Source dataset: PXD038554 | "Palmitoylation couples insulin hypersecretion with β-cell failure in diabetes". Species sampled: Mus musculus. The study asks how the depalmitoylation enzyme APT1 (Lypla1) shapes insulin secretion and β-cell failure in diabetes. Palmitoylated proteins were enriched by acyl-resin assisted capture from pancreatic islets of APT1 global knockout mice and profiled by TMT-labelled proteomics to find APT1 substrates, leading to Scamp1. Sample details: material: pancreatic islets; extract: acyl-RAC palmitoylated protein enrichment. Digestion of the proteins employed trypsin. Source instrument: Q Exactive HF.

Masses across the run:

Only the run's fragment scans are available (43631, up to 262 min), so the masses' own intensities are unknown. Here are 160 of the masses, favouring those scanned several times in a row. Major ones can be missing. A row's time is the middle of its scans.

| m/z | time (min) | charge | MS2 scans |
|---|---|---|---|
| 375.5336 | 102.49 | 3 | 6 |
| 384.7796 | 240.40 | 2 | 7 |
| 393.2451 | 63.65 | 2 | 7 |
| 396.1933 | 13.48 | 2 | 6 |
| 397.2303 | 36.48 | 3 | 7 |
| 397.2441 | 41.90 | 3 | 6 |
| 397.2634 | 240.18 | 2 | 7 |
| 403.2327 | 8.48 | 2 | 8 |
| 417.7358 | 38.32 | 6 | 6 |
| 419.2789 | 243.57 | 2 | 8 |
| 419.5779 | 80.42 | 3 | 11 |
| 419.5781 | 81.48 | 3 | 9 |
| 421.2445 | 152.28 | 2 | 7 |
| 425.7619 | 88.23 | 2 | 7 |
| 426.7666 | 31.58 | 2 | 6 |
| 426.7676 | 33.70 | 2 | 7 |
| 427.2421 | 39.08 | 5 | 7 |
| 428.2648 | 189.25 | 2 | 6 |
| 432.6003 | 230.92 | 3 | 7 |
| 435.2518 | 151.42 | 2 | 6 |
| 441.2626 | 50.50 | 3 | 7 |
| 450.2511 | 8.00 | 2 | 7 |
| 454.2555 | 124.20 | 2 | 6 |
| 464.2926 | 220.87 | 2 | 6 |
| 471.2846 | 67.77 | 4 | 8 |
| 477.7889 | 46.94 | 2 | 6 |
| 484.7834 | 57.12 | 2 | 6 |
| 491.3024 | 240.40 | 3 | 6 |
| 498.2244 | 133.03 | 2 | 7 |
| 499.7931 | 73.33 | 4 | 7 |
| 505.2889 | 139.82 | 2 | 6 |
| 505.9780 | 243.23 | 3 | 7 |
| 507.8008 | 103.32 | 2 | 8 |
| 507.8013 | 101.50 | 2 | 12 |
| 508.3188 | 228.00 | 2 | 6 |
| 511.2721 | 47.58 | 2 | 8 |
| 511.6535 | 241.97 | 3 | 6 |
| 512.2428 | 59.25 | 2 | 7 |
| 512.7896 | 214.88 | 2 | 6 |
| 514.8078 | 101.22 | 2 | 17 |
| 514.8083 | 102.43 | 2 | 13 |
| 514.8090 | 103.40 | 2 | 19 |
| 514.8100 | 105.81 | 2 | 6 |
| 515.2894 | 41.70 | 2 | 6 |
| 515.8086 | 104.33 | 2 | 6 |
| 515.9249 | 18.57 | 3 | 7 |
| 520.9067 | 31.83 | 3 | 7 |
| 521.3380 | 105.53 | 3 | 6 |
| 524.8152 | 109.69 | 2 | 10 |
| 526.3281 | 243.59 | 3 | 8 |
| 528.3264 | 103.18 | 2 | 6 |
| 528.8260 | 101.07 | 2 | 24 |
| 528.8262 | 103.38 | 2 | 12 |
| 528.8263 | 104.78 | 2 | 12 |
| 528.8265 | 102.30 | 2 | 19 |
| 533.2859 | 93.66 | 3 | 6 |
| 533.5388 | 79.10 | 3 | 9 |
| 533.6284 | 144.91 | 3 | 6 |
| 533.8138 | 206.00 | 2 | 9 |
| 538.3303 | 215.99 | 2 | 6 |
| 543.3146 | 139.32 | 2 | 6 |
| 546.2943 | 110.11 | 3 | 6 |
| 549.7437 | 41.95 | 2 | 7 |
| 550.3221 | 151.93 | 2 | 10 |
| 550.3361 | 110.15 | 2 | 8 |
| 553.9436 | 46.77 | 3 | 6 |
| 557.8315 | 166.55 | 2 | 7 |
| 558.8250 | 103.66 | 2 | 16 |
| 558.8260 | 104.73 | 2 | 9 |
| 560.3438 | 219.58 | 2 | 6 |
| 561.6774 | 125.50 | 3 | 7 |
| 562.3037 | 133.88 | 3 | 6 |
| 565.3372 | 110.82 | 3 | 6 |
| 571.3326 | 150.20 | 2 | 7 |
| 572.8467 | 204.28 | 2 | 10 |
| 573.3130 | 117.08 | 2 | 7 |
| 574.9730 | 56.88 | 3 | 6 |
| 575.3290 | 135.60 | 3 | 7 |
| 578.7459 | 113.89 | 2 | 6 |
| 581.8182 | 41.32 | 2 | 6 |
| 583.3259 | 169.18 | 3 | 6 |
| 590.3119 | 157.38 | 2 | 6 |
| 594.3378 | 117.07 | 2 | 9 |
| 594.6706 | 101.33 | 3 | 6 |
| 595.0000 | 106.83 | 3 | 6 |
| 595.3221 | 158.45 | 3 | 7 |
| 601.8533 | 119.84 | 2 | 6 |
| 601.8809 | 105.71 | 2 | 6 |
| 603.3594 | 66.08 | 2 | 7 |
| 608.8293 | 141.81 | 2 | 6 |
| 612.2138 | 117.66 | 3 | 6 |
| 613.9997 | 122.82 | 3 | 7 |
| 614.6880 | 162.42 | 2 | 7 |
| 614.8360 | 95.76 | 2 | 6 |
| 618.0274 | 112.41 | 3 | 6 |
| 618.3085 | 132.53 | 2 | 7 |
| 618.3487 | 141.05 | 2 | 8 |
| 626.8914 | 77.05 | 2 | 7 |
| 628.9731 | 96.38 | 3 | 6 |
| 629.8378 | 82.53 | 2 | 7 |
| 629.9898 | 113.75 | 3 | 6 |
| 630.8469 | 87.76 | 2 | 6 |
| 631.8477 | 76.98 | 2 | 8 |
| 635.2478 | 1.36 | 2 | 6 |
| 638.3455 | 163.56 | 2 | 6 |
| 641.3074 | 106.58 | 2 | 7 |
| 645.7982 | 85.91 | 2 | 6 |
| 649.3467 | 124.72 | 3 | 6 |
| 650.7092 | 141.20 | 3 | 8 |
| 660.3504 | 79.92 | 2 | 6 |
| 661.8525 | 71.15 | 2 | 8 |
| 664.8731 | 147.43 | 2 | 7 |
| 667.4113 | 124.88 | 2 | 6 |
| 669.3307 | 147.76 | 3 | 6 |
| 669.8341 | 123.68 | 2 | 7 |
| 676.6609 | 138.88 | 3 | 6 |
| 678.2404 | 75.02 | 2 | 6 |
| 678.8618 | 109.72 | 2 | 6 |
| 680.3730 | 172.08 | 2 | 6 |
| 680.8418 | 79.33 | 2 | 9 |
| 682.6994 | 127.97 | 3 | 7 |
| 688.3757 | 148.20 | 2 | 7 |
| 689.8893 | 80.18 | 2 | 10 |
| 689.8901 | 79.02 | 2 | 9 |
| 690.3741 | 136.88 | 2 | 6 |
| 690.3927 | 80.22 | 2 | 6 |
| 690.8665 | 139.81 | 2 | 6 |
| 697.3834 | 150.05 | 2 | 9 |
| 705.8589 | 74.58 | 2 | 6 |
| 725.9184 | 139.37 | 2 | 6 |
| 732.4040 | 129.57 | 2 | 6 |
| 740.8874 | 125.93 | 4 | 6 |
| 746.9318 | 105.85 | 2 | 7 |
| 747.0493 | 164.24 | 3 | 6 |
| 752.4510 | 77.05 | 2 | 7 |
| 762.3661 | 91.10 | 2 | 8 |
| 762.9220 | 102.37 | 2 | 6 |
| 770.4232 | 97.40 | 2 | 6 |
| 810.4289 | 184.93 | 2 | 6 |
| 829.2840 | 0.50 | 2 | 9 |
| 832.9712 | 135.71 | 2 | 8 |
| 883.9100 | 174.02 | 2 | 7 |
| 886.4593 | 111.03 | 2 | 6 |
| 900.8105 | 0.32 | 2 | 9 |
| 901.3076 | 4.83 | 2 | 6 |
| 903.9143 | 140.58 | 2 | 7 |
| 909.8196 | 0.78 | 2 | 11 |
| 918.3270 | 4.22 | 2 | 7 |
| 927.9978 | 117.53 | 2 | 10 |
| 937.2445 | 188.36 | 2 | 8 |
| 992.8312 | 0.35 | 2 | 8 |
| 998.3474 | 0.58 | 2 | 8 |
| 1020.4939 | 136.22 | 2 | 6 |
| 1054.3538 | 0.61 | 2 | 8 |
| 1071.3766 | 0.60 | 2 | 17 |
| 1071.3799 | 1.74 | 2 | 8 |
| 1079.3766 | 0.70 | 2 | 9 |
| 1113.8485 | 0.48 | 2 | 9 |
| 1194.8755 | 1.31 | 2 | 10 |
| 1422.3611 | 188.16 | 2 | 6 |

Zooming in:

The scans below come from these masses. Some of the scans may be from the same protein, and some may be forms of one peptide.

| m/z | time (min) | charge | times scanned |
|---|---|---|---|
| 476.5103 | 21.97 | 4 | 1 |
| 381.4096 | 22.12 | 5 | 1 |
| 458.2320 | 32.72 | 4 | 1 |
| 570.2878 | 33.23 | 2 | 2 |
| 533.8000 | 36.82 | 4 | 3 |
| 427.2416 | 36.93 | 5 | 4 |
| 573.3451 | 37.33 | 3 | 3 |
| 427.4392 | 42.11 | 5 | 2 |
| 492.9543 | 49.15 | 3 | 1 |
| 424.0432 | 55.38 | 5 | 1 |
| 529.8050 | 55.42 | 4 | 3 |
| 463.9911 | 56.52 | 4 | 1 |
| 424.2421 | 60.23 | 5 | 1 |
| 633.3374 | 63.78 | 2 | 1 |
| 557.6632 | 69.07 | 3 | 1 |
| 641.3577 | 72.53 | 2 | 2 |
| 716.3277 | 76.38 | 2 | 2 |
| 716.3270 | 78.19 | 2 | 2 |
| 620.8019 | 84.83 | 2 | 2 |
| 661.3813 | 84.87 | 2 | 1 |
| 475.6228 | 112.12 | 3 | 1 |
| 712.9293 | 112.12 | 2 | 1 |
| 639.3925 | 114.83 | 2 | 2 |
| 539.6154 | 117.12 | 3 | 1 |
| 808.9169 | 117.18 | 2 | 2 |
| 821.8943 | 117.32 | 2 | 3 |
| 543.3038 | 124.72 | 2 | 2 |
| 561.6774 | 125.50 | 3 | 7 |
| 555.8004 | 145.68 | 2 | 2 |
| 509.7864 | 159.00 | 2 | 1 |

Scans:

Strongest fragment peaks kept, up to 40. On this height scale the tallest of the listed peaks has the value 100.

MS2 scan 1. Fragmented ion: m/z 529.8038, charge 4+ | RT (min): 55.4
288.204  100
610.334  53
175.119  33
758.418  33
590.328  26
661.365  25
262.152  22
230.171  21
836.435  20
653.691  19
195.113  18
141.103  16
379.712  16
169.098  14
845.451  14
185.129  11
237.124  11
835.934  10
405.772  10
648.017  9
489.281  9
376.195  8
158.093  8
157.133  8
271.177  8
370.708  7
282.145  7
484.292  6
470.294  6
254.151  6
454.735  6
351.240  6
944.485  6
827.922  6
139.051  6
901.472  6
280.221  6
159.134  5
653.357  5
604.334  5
Fragment annotation:
  158.093 y1-NH3
  175.119 y1
  230.171 cleaved tag
  271.177 y2-NH3
  288.204 y2
  351.240 b2++
  484.292 b4++
  604.334 b6-H2O++
  610.334 b9+++
Top hit: [+229.1629]-K[+229.1629]NHEEEMK[+229.1629]DLR
P(correct): 90%

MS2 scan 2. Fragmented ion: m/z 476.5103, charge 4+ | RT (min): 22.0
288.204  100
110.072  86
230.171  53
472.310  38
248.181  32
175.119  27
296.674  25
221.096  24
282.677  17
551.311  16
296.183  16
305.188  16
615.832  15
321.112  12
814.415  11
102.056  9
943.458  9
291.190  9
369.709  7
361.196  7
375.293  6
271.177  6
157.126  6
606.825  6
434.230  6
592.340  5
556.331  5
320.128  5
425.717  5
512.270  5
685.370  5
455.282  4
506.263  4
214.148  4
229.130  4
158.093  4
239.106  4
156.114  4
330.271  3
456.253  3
Fragment annotation:
  102.056 imm E
  110.072 imm H
  158.093 y1-NH3
  175.119 y1
  230.171 cleaved tag
  271.177 y2-NH3
  288.204 y2
  296.183 b3-H2O++
  296.674 b3-NH3++
  305.188 b3++
  330.271 a1
  361.196 b4-NH3++
  369.709 b4++
  425.717 b5-NH3++
  434.230 b5++
  455.282 b2-NH3
  472.310 b2
  592.340 b3-NH3
Top hit: K[+229.1629]NHEEEM[+15.9949]K[+229.1629]DLR
P(correct): 55%
Other possibilities: [+229.1629]-KNHEEEM[+15.9949]K[+229.1629]DLR (35%)

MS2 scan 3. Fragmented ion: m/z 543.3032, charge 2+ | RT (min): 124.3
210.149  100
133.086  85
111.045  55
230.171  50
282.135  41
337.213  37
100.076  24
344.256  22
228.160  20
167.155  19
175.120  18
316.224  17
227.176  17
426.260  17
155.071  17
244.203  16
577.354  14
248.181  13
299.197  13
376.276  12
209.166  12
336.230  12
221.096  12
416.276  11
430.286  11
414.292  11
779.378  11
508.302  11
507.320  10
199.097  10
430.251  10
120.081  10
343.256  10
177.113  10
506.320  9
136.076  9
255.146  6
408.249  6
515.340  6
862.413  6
Fragment annotation: none
Top hit: none found

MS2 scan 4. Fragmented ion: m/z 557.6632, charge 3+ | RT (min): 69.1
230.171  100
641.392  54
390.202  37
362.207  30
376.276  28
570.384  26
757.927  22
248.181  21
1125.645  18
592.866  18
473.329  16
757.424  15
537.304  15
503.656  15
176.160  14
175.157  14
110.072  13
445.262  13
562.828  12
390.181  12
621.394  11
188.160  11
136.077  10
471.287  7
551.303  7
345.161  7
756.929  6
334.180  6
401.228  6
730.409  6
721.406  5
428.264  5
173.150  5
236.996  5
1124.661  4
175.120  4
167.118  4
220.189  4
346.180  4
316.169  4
Fragment annotation:
  230.171 cleaved tag
  362.207 a1
  376.276 y1
  390.202 b1
  471.287 b4++
  473.329 y2
  551.303 b5++
  570.384 y3
  592.866 y6++
  641.392 y7++
  730.409 y4
Top hit: [+229.1629]-C[+57.0215]PPK[+229.1629]C[+57.0215]PPK[+229.1629]
P(correct): 99%

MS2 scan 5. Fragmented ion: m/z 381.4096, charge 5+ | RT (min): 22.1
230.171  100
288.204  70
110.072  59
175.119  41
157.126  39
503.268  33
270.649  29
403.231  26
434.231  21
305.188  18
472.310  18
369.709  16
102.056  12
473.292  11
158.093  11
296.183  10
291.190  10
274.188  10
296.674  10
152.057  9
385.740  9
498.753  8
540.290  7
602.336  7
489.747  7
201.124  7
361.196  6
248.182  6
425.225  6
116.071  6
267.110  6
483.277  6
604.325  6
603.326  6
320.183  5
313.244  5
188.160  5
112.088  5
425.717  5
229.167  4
Fragment annotation:
  102.056 imm E
  110.072 imm H
  112.088 imm R-NH3
  158.093 y1-NH3
  175.119 y1
  230.171 cleaved tag
  267.110 int(HE)
  288.204 y2
  296.183 b3-H2O++
  296.674 b3-NH3++
  305.188 b3++
  361.196 b4-NH3++
  369.709 b4++
  403.231 y3
  425.225 b5-H2O++
  425.717 b5-NH3++
  434.231 b5++
  472.310 b2
  473.292 int(K[+229.1629]D)
  489.747 b6-H2O++
  498.753 b6++
Top hit: K[+229.1629]NHEEEM[+15.9949]K[+229.1629]DLR
P(correct): 65%
Other possibilities: [+229.1629]-KNHEEEM[+15.9949]K[+229.1629]DLR (30%)

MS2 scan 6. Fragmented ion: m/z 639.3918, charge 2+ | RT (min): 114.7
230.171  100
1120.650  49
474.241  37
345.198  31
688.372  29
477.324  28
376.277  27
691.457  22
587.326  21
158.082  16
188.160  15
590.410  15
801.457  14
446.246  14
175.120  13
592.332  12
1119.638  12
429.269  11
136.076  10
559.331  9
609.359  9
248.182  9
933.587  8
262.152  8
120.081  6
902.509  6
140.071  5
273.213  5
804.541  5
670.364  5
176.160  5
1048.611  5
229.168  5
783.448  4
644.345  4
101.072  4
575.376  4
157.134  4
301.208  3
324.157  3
Fragment annotation:
  230.171 cleaved tag
  345.198 b1
  376.277 y1
  429.269 int(LTLT)
  446.246 a2
  474.241 b2
  477.324 y2
  559.331 a3
  587.326 b3
  590.410 y3
  670.364 b4-H2O
  688.372 b4
  691.457 y4
  783.448 b5-H2O
  801.457 b5
  804.541 y5
  902.509 b6
  933.587 y6
Top hit: [+229.1629]-DELTLTK[+229.1629]
P(correct): 99%

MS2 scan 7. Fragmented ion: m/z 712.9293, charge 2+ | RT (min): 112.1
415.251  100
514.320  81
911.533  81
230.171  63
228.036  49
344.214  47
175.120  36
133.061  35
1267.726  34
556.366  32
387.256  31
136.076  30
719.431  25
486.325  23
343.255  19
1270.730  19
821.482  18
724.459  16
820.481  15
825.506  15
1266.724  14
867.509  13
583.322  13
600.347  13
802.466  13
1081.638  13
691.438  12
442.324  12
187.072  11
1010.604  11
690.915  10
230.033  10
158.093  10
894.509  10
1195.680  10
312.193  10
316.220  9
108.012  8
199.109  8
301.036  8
Fragment annotation:
  158.093 y1-NH3
  175.120 y1
  199.109 int(TP)
  230.171 cleaved tag
  312.193 int(PIT)
  316.220 a1
  344.214 b1
  387.256 a2
  415.251 b2
  486.325 a3
  514.320 b3
  583.322 y5-NH3
  600.347 y5
  724.459 b5
  825.506 b6
  894.509 y8-NH3
  911.533 y8
  1010.604 y9
  1081.638 y10
Top hit: [+229.1629]-NAVPITPTLNR
P(correct): 99%

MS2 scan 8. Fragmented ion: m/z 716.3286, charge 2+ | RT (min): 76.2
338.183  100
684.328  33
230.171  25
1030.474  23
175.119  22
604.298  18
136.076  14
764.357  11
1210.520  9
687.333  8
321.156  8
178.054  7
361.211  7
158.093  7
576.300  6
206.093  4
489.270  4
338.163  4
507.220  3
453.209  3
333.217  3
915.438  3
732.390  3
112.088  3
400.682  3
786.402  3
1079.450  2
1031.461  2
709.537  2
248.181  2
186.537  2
Fragment annotation:
  112.088 imm R-NH3
  136.076 imm Y
  158.093 y1-NH3
  175.119 y1
  230.171 cleaved tag
  321.156 y2-NH3
  333.217 a1
  338.183 y2
  361.211 b1
  453.209 y3
  489.270 b2
  576.300 a3
  604.298 b3
  684.328 precursor-CH4SO++
  687.333 b4-CH4SO
  764.357 y6-CH4SO
  786.402 b5-CH4SO
  1030.474 b7-CH4SO
Top hit: [+229.1629]-MQDM[+15.9949]VEDYR
P(correct): 99%

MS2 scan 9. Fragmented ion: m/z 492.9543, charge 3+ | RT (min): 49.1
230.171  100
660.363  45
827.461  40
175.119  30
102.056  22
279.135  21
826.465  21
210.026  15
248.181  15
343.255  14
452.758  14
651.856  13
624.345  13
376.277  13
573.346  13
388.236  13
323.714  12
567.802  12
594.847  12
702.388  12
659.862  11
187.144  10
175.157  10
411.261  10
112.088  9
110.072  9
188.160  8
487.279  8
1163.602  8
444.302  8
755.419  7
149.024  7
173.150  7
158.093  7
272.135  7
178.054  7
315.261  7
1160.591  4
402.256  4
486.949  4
Fragment annotation:
  102.056 imm E
  112.088 imm R-NH3
  158.093 y1-NH3
  175.119 y1
  230.171 cleaved tag
  272.135 y2-NH3
  315.261 a1
  323.714 y3++
  343.255 b1
  388.236 y4++
  444.302 b2
  452.758 y5++
  486.949 precursor-H2O+++
  487.279 precursor-NH3+++
  567.802 y7++
  573.346 b3
  594.847 b6++
  702.388 b4
Top hit: [+229.1629]-LTEEEK[+229.1629]NR
P(correct): 99%

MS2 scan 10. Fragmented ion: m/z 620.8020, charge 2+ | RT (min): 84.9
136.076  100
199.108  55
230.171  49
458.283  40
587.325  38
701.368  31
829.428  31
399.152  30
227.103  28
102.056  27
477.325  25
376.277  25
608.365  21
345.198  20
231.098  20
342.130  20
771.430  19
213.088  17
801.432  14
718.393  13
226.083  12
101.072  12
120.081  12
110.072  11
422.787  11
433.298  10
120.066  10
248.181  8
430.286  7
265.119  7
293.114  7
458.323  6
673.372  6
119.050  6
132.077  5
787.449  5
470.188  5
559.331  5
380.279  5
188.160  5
Fragment annotation:
  101.072 imm Q
  102.056 y1-H2O
  120.066 y1
  136.076 imm Y
  230.171 cleaved tag
  231.098 y2-H2O
  265.119 int(YE-CO)
  293.114 int(YE)
  345.198 b1
  430.286 a2
  458.283 b2
  559.331 a3
  587.325 b3
  673.372 a4
  701.368 b4
  801.432 a5
  829.428 b5
Top hit: [+229.1629]-DIENQYET
P(correct): 99%

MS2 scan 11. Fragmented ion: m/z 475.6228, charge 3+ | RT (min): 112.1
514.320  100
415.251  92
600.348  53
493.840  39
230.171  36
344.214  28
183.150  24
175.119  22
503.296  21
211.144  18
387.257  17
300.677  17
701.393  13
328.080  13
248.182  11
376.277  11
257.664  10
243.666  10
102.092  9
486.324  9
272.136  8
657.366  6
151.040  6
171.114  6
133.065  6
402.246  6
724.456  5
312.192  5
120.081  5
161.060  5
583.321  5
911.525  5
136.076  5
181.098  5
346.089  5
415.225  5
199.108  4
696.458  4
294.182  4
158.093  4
Same neutral mass as scan 7, in a different charge state and at about the same time. Recurring here: that scan's b1, b2, b3, b5, y1, y5 and y8.
Fragment annotation:
  158.093 y1-NH3
  171.114 int(AV)
  175.119 y1
  181.098 int(TP-H2O)
  183.150 int(PI-CO)
  199.108 int(TP)
  211.144 int(PI)
  230.171 cleaved tag
  272.136 y2-NH3
  294.182 int(PIT-H2O)
  300.677 y5++
  312.192 int(PIT)
  344.214 b1
  387.257 a2
  402.246 y3
  415.251 b2
  486.324 a3
  503.296 y4
  514.320 b3
  583.321 y5-NH3
  600.348 y5
  696.458 a5
  701.393 y6
  724.456 b5
  911.525 y8
Top hit: [+229.1629]-NAVPITPTLNR
P(correct): 99%

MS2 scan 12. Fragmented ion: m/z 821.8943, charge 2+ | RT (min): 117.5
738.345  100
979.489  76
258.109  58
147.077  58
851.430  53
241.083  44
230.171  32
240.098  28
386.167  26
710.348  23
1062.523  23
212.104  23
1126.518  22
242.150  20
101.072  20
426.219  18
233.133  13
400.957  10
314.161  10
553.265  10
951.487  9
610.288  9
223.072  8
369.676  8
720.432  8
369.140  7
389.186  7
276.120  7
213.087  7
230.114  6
Fragment annotation:
  101.072 imm Q
  147.077 y1
  230.171 cleaved tag
  242.150 int(QL)
  258.109 y2-H2O
  276.120 y2
  386.167 y3-H2O
  389.186 int(LQM[+15.9949])
  553.265 b2
  610.288 b3
  710.348 a4
  738.345 b4
  851.430 b5
  979.489 b6
  1062.523 b7-CH4SO
  1126.518 b7
Top hit: [+229.1629]-YC[+57.0215]GQLQM[+15.9949]IQEQ
P(correct): 99%

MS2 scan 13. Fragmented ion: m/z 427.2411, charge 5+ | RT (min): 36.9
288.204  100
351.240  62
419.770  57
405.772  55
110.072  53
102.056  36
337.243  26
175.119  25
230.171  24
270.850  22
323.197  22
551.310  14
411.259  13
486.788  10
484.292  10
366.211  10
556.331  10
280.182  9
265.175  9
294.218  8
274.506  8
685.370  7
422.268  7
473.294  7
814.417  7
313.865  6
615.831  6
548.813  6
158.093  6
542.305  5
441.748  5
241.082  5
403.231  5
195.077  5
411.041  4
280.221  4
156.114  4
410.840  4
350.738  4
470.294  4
Relative to scan 1, this peptide measures about 15.98 Da heavier. Recurring here: scan 1's b2++, b4++, y1 and y2.
Fragment annotation:
  102.056 imm E
  110.072 imm H
  158.093 y1-NH3
  175.119 y1
  230.171 cleaved tag
  280.182 b3+++
  288.204 y2
  294.218 b1++
  323.197 b4+++
  351.240 b2++
  366.211 b5+++
  403.231 y3
  411.259 b3-NH3++
  419.770 b3++
  473.294 int(K[+229.1629]D)
  484.292 b4++
  548.813 b5++
Top hit: [+229.1629]-K[+229.1629]NHEEEM[+15.9949]K[+229.1629]DLR
P(correct): 99%

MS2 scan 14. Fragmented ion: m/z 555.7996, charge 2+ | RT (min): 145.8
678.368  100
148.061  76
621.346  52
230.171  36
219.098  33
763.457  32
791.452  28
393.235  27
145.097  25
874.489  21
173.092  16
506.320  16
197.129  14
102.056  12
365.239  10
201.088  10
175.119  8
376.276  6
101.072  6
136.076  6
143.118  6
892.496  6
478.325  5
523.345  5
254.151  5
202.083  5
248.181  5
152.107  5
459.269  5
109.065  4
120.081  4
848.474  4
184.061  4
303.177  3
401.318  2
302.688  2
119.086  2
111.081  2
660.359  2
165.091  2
Fragment annotation:
  102.056 imm E
  136.076 imm Y
  145.097 int(TA-CO)
  148.061 y1
  173.092 int(TA)
  201.088 y2-H2O
  219.098 y2
  230.171 cleaved tag
  365.239 a1
  393.235 b1
  478.325 a2
  506.320 b2
  621.346 b3
  660.359 b4-H2O
  678.368 b4
  763.457 a5
  791.452 b5
  874.489 b6-H2O
  892.496 b6
Top hit: [+229.1629]-YLDGLTAE
P(correct): 99%

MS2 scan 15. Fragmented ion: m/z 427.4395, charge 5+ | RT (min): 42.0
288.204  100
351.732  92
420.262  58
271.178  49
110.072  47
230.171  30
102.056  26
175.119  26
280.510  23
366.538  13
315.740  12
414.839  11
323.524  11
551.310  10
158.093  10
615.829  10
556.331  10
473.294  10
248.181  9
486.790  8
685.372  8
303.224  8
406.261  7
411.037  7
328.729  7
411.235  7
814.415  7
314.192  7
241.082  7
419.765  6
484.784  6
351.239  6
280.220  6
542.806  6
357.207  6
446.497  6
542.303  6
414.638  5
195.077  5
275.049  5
Compared with scan 13, this peptide measures about 0.99 Da heavier. Recurring here: that scan's y1 and y2. Moved by the same mass, divided by the ion's charge: that scan's b2++ to 351.732, b3++ to 420.262, b3+++ to 280.510, b4++ to 484.784, b4+++ to 323.524.
Fragment annotation:
  102.056 imm E
  110.072 imm H
  158.093 y1-NH3
  175.119 y1
  230.171 cleaved tag
  271.178 y2-NH3
  280.510 b3+++
  288.204 y2
  323.524 b4+++
  351.732 b2++
  366.538 b5+++
  414.638 precursor-CH4SO^5
  414.839 precursor-CH4SO^5 M+1
  420.262 b3++
  473.294 int(K[+229.1629]D)
  484.784 b4++
Top hit: [+229.1629]-K[+229.1629]N[+0.9840]HEEEM[+15.9949]K[+229.1629]DLR
P(correct): 95%

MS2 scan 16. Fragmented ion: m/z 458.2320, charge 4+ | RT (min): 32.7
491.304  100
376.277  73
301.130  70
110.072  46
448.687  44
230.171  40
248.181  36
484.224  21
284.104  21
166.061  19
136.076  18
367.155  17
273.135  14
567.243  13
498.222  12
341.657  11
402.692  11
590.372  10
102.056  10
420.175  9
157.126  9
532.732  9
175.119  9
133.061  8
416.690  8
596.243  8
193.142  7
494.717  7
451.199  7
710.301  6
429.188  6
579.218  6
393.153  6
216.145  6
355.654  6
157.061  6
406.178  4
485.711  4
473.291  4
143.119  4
Fragment annotation:
  102.056 imm E
  110.072 imm H
  136.076 imm Y
  230.171 cleaved tag
  273.135 a2
  301.130 b2
  355.654 b6++
  376.277 y1
  420.175 b7++
  429.188 b3
  448.687 b8++
  473.291 y2-H2O
  491.304 y2
  498.222 b9++
  532.732 b10-H2O++
  590.372 y3
  710.301 b6
Top hit: YHQSGHEGVSSAVDK[+229.1629]
P(correct): 99%

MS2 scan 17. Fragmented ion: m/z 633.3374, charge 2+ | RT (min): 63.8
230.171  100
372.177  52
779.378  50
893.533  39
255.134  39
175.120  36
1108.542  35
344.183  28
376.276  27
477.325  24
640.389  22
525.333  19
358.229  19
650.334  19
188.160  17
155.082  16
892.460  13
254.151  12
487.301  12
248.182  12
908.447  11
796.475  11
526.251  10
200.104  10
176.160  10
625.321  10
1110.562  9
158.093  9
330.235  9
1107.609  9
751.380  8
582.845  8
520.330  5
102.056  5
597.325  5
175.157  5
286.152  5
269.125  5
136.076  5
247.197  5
Fragment annotation:
  102.056 imm E
  136.076 imm Y
  158.093 y1-NH3
  175.120 y1
  230.171 cleaved tag
  286.152 y2-NH3
  330.235 a1
  358.229 b1
  372.177 int(EEI)
  487.301 y4
  650.334 b3
  751.380 a4
  779.378 b4
  892.460 b5
  908.447 y7
Top hit: [+229.1629]-QYEEIAQR
P(correct): 99%

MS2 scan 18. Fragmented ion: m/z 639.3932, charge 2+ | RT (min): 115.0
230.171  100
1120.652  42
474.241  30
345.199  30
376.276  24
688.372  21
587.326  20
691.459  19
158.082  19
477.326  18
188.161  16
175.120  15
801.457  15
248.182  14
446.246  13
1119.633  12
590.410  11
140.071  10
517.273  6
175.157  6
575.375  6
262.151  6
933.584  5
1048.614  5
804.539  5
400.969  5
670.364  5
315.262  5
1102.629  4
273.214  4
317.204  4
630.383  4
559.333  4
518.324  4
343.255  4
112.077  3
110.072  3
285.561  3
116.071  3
The same precursor as scan 6 and at about the same time. Shared peaks include that scan's b4, b5, y1, y2, y3, y4, y5 and y6.
Fragment annotation:
  230.171 cleaved tag
  317.204 a1
  345.199 b1
  376.276 y1
  446.246 a2
  474.241 b2
  477.326 y2
  559.333 a3
  587.326 b3
  590.410 y3
  630.383 precursor-H2O++
  670.364 b4-H2O
  688.372 b4
  691.459 y4
  801.457 b5
  804.539 y5
  933.584 y6
Top hit: [+229.1629]-DELTLTK[+229.1629]
P(correct): 99%

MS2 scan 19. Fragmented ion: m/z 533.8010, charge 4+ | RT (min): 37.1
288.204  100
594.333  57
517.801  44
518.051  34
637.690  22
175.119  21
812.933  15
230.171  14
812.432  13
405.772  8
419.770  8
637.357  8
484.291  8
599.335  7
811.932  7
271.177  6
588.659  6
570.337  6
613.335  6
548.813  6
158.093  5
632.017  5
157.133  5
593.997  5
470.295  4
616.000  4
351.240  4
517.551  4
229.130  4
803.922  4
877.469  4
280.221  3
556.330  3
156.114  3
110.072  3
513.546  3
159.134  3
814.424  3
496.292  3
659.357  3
The same neutral mass as scan 13, in a different charge state and at about the same time. The peaks in common include scan 13's b2++, b3++, b4++, b5++, y1 and y2.
Fragment annotation:
  110.072 imm H
  158.093 y1-NH3
  175.119 y1
  230.171 cleaved tag
  271.177 y2-NH3
  288.204 y2
  351.240 b2++
  419.770 b3++
  484.291 b4++
  517.801 precursor-CH4SO++++
  518.051 precursor-CH4SO++++ M+1
  548.813 b5++
  613.335 b6++
Top hit: [+229.1629]-K[+229.1629]NHEEEM[+15.9949]K[+229.1629]DLR
P(correct): 99%

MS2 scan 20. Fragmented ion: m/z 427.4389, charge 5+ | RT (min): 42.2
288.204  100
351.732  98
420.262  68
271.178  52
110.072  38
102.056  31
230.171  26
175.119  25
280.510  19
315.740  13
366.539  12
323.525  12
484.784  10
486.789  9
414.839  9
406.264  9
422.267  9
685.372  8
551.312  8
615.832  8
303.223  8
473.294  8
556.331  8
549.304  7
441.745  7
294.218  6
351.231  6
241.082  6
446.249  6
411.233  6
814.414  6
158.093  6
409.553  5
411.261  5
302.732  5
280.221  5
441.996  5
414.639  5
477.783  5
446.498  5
The same precursor as scan 15 and at about the same time. The peaks in common include scan 15's b2++, b3++, b3+++, b4++, b4+++, b5+++, y1 and y2.
Fragment annotation:
  102.056 imm E
  110.072 imm H
  158.093 y1-NH3
  175.119 y1
  230.171 cleaved tag
  271.178 y2-NH3
  280.510 b3+++
  288.204 y2
  294.218 b1++
  323.525 b4+++
  351.732 b2++
  366.539 b5+++
  409.553 b6+++
  411.261 b3-H2O++
  414.639 precursor-CH4SO^5
  414.839 precursor-CH4SO^5 M+1
  420.262 b3++
  473.294 int(K[+229.1629]D)
  484.784 b4++
  549.304 b5++
Top hit: [+229.1629]-K[+229.1629]N[+0.9840]HEEEM[+15.9949]K[+229.1629]DLR
P(correct): 99%

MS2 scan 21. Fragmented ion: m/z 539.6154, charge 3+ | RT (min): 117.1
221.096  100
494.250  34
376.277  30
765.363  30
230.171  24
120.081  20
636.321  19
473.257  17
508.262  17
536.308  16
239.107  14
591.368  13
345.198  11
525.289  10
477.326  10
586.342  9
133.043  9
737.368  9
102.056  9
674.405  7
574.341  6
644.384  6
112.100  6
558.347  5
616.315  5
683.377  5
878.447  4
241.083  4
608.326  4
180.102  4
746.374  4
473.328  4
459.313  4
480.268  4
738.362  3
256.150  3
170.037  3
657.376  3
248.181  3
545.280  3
Fragment annotation:
  102.056 imm E
  120.081 imm F
  133.043 imm C(cam)
  230.171 cleaved tag
  376.277 y1
  473.257 b2
  536.308 y2
  558.347 a3
  586.342 b3
  683.377 y3
  746.374 b4
Top hit: [+229.1629]-ENLC[+57.0215]STFC[+57.0215]K[+229.1629]
P(correct): 99%
Probable co-eluting peptide: [+229.1629]-DYQELM[+15.9949]NTK[+229.1629], 3+, precursor 539.29. Ions: y2 477.326, b2 508.262, y3 591.368, b3 636.321, b4 765.363, b5 878.447

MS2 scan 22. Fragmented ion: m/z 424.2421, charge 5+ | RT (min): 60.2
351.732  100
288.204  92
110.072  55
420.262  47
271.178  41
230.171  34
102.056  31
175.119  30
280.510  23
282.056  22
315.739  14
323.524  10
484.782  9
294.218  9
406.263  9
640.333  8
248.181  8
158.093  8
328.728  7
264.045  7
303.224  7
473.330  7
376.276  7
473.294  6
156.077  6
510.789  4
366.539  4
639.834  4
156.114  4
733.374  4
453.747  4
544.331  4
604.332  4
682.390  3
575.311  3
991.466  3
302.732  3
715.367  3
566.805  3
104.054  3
Relative to scan 1, this peptide measures about 0.99 Da heavier. Shared peaks include scan 1's y1 and y2. Moved by the same mass, divided by the ion's charge: scan 1's b2++ to 351.732, b4++ to 484.782.
Fragment annotation:
  102.056 imm E
  104.054 imm M
  110.072 imm H
  158.093 y1-NH3
  175.119 y1
  230.171 cleaved tag
  271.178 y2-NH3
  280.510 b3+++
  288.204 y2
  294.218 b1++
  323.524 b4+++
  351.732 b2++
  366.539 b5+++
  420.262 b3++
  473.294 int(K[+229.1629]D)
  484.782 b4++
  510.789 y6++
  575.311 y7++
  604.332 int(MK[+229.1629]D)
  639.834 y8++
  733.374 int(EMK[+229.1629]D)
Top hit: [+229.1629]-K[+229.1629]N[+0.9840]HEEEMK[+229.1629]DLR
P(correct): 98%

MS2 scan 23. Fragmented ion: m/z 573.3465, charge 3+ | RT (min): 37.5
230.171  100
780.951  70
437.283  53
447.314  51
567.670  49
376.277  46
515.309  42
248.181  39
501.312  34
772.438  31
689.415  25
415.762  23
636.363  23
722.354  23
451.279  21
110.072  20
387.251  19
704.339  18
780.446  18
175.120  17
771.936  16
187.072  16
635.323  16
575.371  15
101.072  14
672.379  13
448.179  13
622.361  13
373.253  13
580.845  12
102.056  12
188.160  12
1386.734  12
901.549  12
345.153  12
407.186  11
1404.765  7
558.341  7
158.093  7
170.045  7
Fragment annotation:
  101.072 imm Q
  102.056 imm E
  230.171 cleaved tag
  376.277 y1
  387.251 b3++
  415.762 b4++
  447.314 y2
  451.279 b5++
  515.309 b6++
  558.341 y3-NH3
  567.670 precursor-NH3+++
  575.371 y3
  636.363 b8++
  689.415 y4
  901.549 b5
Top hit: [+229.1629]-K[+229.1629]GEGAQNQAK[+229.1629]
P(correct): 99%

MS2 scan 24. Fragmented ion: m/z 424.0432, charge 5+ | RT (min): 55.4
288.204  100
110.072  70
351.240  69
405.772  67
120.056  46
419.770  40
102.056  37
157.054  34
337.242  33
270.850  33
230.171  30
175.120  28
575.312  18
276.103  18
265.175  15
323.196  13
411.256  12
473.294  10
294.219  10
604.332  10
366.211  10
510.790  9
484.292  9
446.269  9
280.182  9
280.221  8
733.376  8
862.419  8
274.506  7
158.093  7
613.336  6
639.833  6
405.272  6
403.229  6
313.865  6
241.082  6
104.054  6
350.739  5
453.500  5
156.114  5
Same neutral mass as scan 1, at another charge and at about the same time. The peaks in common include that scan's b2++, b4++, y1 and y2.
Fragment annotation:
  102.056 imm E
  104.054 imm M
  110.072 imm H
  158.093 y1-NH3
  175.120 y1
  230.171 cleaved tag
  280.182 b3+++
  288.204 y2
  294.219 b1++
  323.196 b4+++
  351.240 b2++
  366.211 b5+++
  403.229 y3
  411.256 b3-NH3++
  419.770 b3++
  446.269 y5++
  473.294 int(K[+229.1629]D)
  484.292 b4++
  510.790 y6++
  575.312 y7++
  604.332 b6-H2O++
  613.336 b6++
  639.833 y8++
  733.376 int(EMK[+229.1629]D)
Top hit: [+229.1629]-K[+229.1629]NHEEEMK[+229.1629]DLR
P(correct): 99%

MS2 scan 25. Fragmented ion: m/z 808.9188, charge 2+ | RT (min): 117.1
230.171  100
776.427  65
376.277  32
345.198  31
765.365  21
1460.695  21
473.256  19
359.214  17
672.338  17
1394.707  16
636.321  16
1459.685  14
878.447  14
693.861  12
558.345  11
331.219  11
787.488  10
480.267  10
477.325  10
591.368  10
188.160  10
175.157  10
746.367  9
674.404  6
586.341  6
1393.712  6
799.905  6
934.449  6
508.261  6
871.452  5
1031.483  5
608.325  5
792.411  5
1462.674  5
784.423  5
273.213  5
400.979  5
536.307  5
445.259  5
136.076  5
The same neutral mass as scan 21, in a different charge state and at about the same time. Recurring here: that scan's b2, b3, b4, y1 and y2.
Fragment annotation:
  230.171 cleaved tag
  331.219 a1
  359.214 b1
  376.277 y1
  445.259 a2
  473.256 b2
  536.307 y2
  558.345 a3
  586.341 b3
  746.367 b4
  784.423 y4
  799.905 precursor-H2O++
  871.452 y5
  934.449 b6
  1031.483 y6
Top hit: [+229.1629]-ENLC[+57.0215]STFC[+57.0215]K[+229.1629]
P(correct): 99%

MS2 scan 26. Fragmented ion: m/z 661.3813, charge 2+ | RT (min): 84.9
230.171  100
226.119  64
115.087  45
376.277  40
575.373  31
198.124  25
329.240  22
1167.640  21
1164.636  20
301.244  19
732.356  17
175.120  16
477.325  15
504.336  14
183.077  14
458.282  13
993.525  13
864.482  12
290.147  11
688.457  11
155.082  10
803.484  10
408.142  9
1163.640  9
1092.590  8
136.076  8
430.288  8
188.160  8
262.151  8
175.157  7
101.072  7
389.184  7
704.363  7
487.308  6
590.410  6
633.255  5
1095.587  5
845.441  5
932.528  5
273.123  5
Fragment annotation:
  230.171 cleaved tag
  301.244 a1
  329.240 b1
  376.277 y1
  430.288 a2
  458.282 b2
  477.325 y2
  487.308 a3
  590.410 y3
  704.363 a5
  732.356 b5
  845.441 b6
  864.482 y6
  993.525 y7
Top hit: [+229.1629]-VEGGC[+57.0215]ITK[+229.1629]
P(correct): 98%

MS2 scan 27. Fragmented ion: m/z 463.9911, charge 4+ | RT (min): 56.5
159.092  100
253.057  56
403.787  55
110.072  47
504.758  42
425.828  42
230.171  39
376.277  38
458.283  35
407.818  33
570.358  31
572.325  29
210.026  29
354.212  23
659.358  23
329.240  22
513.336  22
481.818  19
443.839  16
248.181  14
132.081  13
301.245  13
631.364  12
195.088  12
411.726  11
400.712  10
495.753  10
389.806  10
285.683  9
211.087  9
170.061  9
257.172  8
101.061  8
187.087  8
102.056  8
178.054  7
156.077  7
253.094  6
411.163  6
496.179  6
Fragment annotation:
  102.056 imm E
  110.072 imm H
  159.092 imm W
  195.088 int(HG)
  230.171 cleaved tag
  253.094 int(DH)
  257.172 y2++
  285.683 y3++
  301.245 a1
  329.240 b1
  354.212 y4++
  376.277 y1
  411.726 y5++
  458.283 b2
  495.753 y7-H2O++
  504.758 y7++
  513.336 y2
  570.358 y3
  572.325 b3
  631.364 a4
  659.358 b4
Top hit: [+229.1629]-VENSWGEDHGHK[+229.1629]
P(correct): 99%

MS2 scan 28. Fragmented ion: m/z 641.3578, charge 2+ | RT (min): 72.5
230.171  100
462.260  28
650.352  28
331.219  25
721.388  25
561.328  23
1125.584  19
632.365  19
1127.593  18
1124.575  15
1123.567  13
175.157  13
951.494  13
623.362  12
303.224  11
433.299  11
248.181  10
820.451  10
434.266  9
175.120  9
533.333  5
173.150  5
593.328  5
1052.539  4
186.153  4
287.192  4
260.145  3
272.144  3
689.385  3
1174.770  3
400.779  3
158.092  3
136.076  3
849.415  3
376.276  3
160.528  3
Fragment annotation:
  230.171 cleaved tag
  303.224 a1
  331.219 b1
  376.276 y1
  433.299 y2
  434.266 a2
  462.260 b2
  533.333 a3
  561.328 b3
  593.328 y3
  632.365 b4
  650.352 y4
  689.385 b5
  721.388 y5
  820.451 y6
  849.415 b6
  951.494 y7
Top hit: [+229.1629]-TMVAGC[+57.0215]GK[+229.1629]
P(correct): 99%

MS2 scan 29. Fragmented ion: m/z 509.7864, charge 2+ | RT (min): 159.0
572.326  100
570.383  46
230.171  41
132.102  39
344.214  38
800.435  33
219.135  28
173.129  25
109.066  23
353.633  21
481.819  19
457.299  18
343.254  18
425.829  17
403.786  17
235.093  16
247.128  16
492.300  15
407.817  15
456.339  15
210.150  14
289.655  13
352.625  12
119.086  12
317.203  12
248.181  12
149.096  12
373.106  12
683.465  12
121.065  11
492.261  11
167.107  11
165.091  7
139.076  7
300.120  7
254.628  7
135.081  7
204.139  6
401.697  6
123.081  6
Fragment annotation:
  132.102 y1
  219.135 y2
  230.171 cleaved tag
  344.214 b1
  457.299 b2
  572.326 b3
  800.435 b5
Top hit: [+229.1629]-NLDLDSI
P(correct): 95%

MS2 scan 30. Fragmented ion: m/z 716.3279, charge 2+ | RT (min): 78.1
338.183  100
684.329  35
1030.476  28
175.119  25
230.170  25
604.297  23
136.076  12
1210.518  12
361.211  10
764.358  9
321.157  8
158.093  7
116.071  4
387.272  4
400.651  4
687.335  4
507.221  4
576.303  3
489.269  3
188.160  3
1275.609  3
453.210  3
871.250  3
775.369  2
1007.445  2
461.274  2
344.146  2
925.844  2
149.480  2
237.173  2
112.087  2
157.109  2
The same precursor as scan 8, but 2 min later. Recurring here: that scan's b1, b2, b3, y1, y2 and y3.
Fragment annotation:
  112.087 imm R-NH3
  136.076 imm Y
  157.109 y1-H2O
  158.093 y1-NH3
  175.119 y1
  230.170 cleaved tag
  321.157 y2-NH3
  338.183 y2
  344.146 int(VED)
  361.211 b1
  453.210 y3
  461.274 a2
  489.269 b2
  576.303 a3
  604.297 b3
  684.329 precursor-CH4SO++
  687.335 b4-CH4SO
  764.358 y6-CH4SO
  1007.445 y8-CH4SO
  1030.476 b7-CH4SO
Top hit: [+229.1629]-MQDM[+15.9949]VEDYR
P(correct): 99%

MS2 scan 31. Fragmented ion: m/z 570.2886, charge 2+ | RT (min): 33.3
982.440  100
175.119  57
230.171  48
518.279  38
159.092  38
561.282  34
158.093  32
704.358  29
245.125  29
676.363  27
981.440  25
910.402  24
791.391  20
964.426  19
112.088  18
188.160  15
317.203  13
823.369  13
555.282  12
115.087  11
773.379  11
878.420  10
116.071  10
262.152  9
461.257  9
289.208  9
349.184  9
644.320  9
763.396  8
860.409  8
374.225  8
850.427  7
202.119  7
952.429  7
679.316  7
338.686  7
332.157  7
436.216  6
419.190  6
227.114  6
Fragment annotation:
  112.088 imm R-NH3
  158.093 y1-NH3
  159.092 imm W
  175.119 y1
  230.171 cleaved tag
  245.125 y2-NH3
  262.152 y2
  289.208 a1
  317.203 b1
  332.157 y3-NH3
  349.184 y3
  374.225 b2
  419.190 y4-NH3
  436.216 y4
  461.257 b3
  518.279 b4
  561.282 precursor-H2O++
  676.363 a5
  679.316 y6
  704.358 b5
  763.396 a6
  773.379 b6-H2O
  791.391 b6
  823.369 y8
  850.427 a7
  860.409 b7-H2O
  878.420 b7
Top hit: [+229.1629]-SGSGWSSSR
P(correct): 99%

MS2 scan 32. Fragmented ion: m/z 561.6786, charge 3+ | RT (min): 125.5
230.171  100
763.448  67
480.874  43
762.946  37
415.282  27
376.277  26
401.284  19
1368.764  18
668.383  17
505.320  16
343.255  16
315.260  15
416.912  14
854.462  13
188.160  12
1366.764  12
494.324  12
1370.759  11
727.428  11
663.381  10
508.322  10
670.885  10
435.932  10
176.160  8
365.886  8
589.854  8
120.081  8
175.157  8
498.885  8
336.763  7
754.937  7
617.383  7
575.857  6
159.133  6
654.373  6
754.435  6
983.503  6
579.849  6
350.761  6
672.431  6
Fragment annotation:
  230.171 cleaved tag
  315.260 a1
  343.255 b1
  350.761 b2++
  376.277 y1
  415.282 b3++
  505.320 y2
  508.322 b4++
  589.854 b5++
  654.373 b6++
  668.383 y3
  670.885 y6++
  854.462 y4
  983.503 y5
Top hit: [+229.1629]-IK[+229.1629]EWYEK[+229.1629]
P(correct): 99%

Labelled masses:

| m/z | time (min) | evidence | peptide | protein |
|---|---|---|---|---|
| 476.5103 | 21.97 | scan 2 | K[+229.1629]NHEEEM[+15.9949]K[+229.1629]DLR (site uncertain) | - |
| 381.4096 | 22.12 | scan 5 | K[+229.1629]NHEEEM[+15.9949]K[+229.1629]DLR (site uncertain) | - |
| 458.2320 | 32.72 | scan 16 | YHQSGHEGVSSAVDK[+229.1629] | Cd151 |
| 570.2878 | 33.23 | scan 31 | [+229.1629]-SGSGWSSSR | - |
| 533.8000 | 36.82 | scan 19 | [+229.1629]-K[+229.1629]NHEEEM[+15.9949]K[+229.1629]DLR | - |
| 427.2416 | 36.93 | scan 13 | [+229.1629]-K[+229.1629]NHEEEM[+15.9949]K[+229.1629]DLR | - |
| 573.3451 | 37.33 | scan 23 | [+229.1629]-K[+229.1629]GEGAQNQAK[+229.1629] | Rrbp1 |
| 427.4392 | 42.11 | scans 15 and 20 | [+229.1629]-K[+229.1629]N[+0.9840]HEEEM[+15.9949]K[+229.1629]DLR | - |
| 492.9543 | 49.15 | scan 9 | [+229.1629]-LTEEEK[+229.1629]NR | CSN1S2 of Bos taurus, a contaminant |
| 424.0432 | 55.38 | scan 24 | [+229.1629]-K[+229.1629]NHEEEMK[+229.1629]DLR | - |
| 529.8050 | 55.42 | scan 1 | [+229.1629]-K[+229.1629]NHEEEMK[+229.1629]DLR | - |
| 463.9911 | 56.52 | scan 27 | [+229.1629]-VENSWGEDHGHK[+229.1629] | - |
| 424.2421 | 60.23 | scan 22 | [+229.1629]-K[+229.1629]N[+0.9840]HEEEMK[+229.1629]DLR | - |
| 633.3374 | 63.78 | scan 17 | [+229.1629]-QYEEIAQR | - |
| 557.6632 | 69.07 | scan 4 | [+229.1629]-C[+57.0215]PPK[+229.1629]C[+57.0215]PPK[+229.1629] | Lce1c |
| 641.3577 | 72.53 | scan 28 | [+229.1629]-TMVAGC[+57.0215]GK[+229.1629] | Cd151 |
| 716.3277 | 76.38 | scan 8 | [+229.1629]-MQDM[+15.9949]VEDYR | - |
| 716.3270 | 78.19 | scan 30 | [+229.1629]-MQDM[+15.9949]VEDYR | - |
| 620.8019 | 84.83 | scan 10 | [+229.1629]-DIENQYET | - |
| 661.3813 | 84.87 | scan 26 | [+229.1629]-VEGGC[+57.0215]ITK[+229.1629] | Cd151 |
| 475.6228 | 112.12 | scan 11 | [+229.1629]-NAVPITPTLNR | CSN1S2 of Bos taurus, a contaminant |
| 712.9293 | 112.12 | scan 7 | [+229.1629]-NAVPITPTLNR | CSN1S2 of Bos taurus, a contaminant |
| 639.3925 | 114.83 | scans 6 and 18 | [+229.1629]-DELTLTK[+229.1629] | - |
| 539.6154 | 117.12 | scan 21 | [+229.1629]-ENLC[+57.0215]STFC[+57.0215]K[+229.1629] | CSN1S2 of Bos taurus, a contaminant |
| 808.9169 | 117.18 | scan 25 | [+229.1629]-ENLC[+57.0215]STFC[+57.0215]K[+229.1629] | CSN1S2 of Bos taurus, a contaminant |
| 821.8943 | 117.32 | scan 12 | [+229.1629]-YC[+57.0215]GQLQM[+15.9949]IQEQ | - |
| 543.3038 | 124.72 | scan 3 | no label | - |
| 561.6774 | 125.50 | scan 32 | [+229.1629]-IK[+229.1629]EWYEK[+229.1629] | - |
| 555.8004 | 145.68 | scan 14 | [+229.1629]-YLDGLTAE | - |
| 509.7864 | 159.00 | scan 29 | [+229.1629]-NLDLDSI | - |

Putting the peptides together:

- Scans 7, 9, 11, 21 and 25: 3 peptides of Alpha-S2-casein (CSN1S2, P02663, Bos taurus), a common contaminant. These scans cover residues 48-56, 130-140 and 168-175 of its 222 residues.
- Scans 16, 26 and 28: 3 peptides of CD151 antigen (Cd151, O35566). These scans cover residues 134-148, 187-194 and 204-211 of its 253 residues.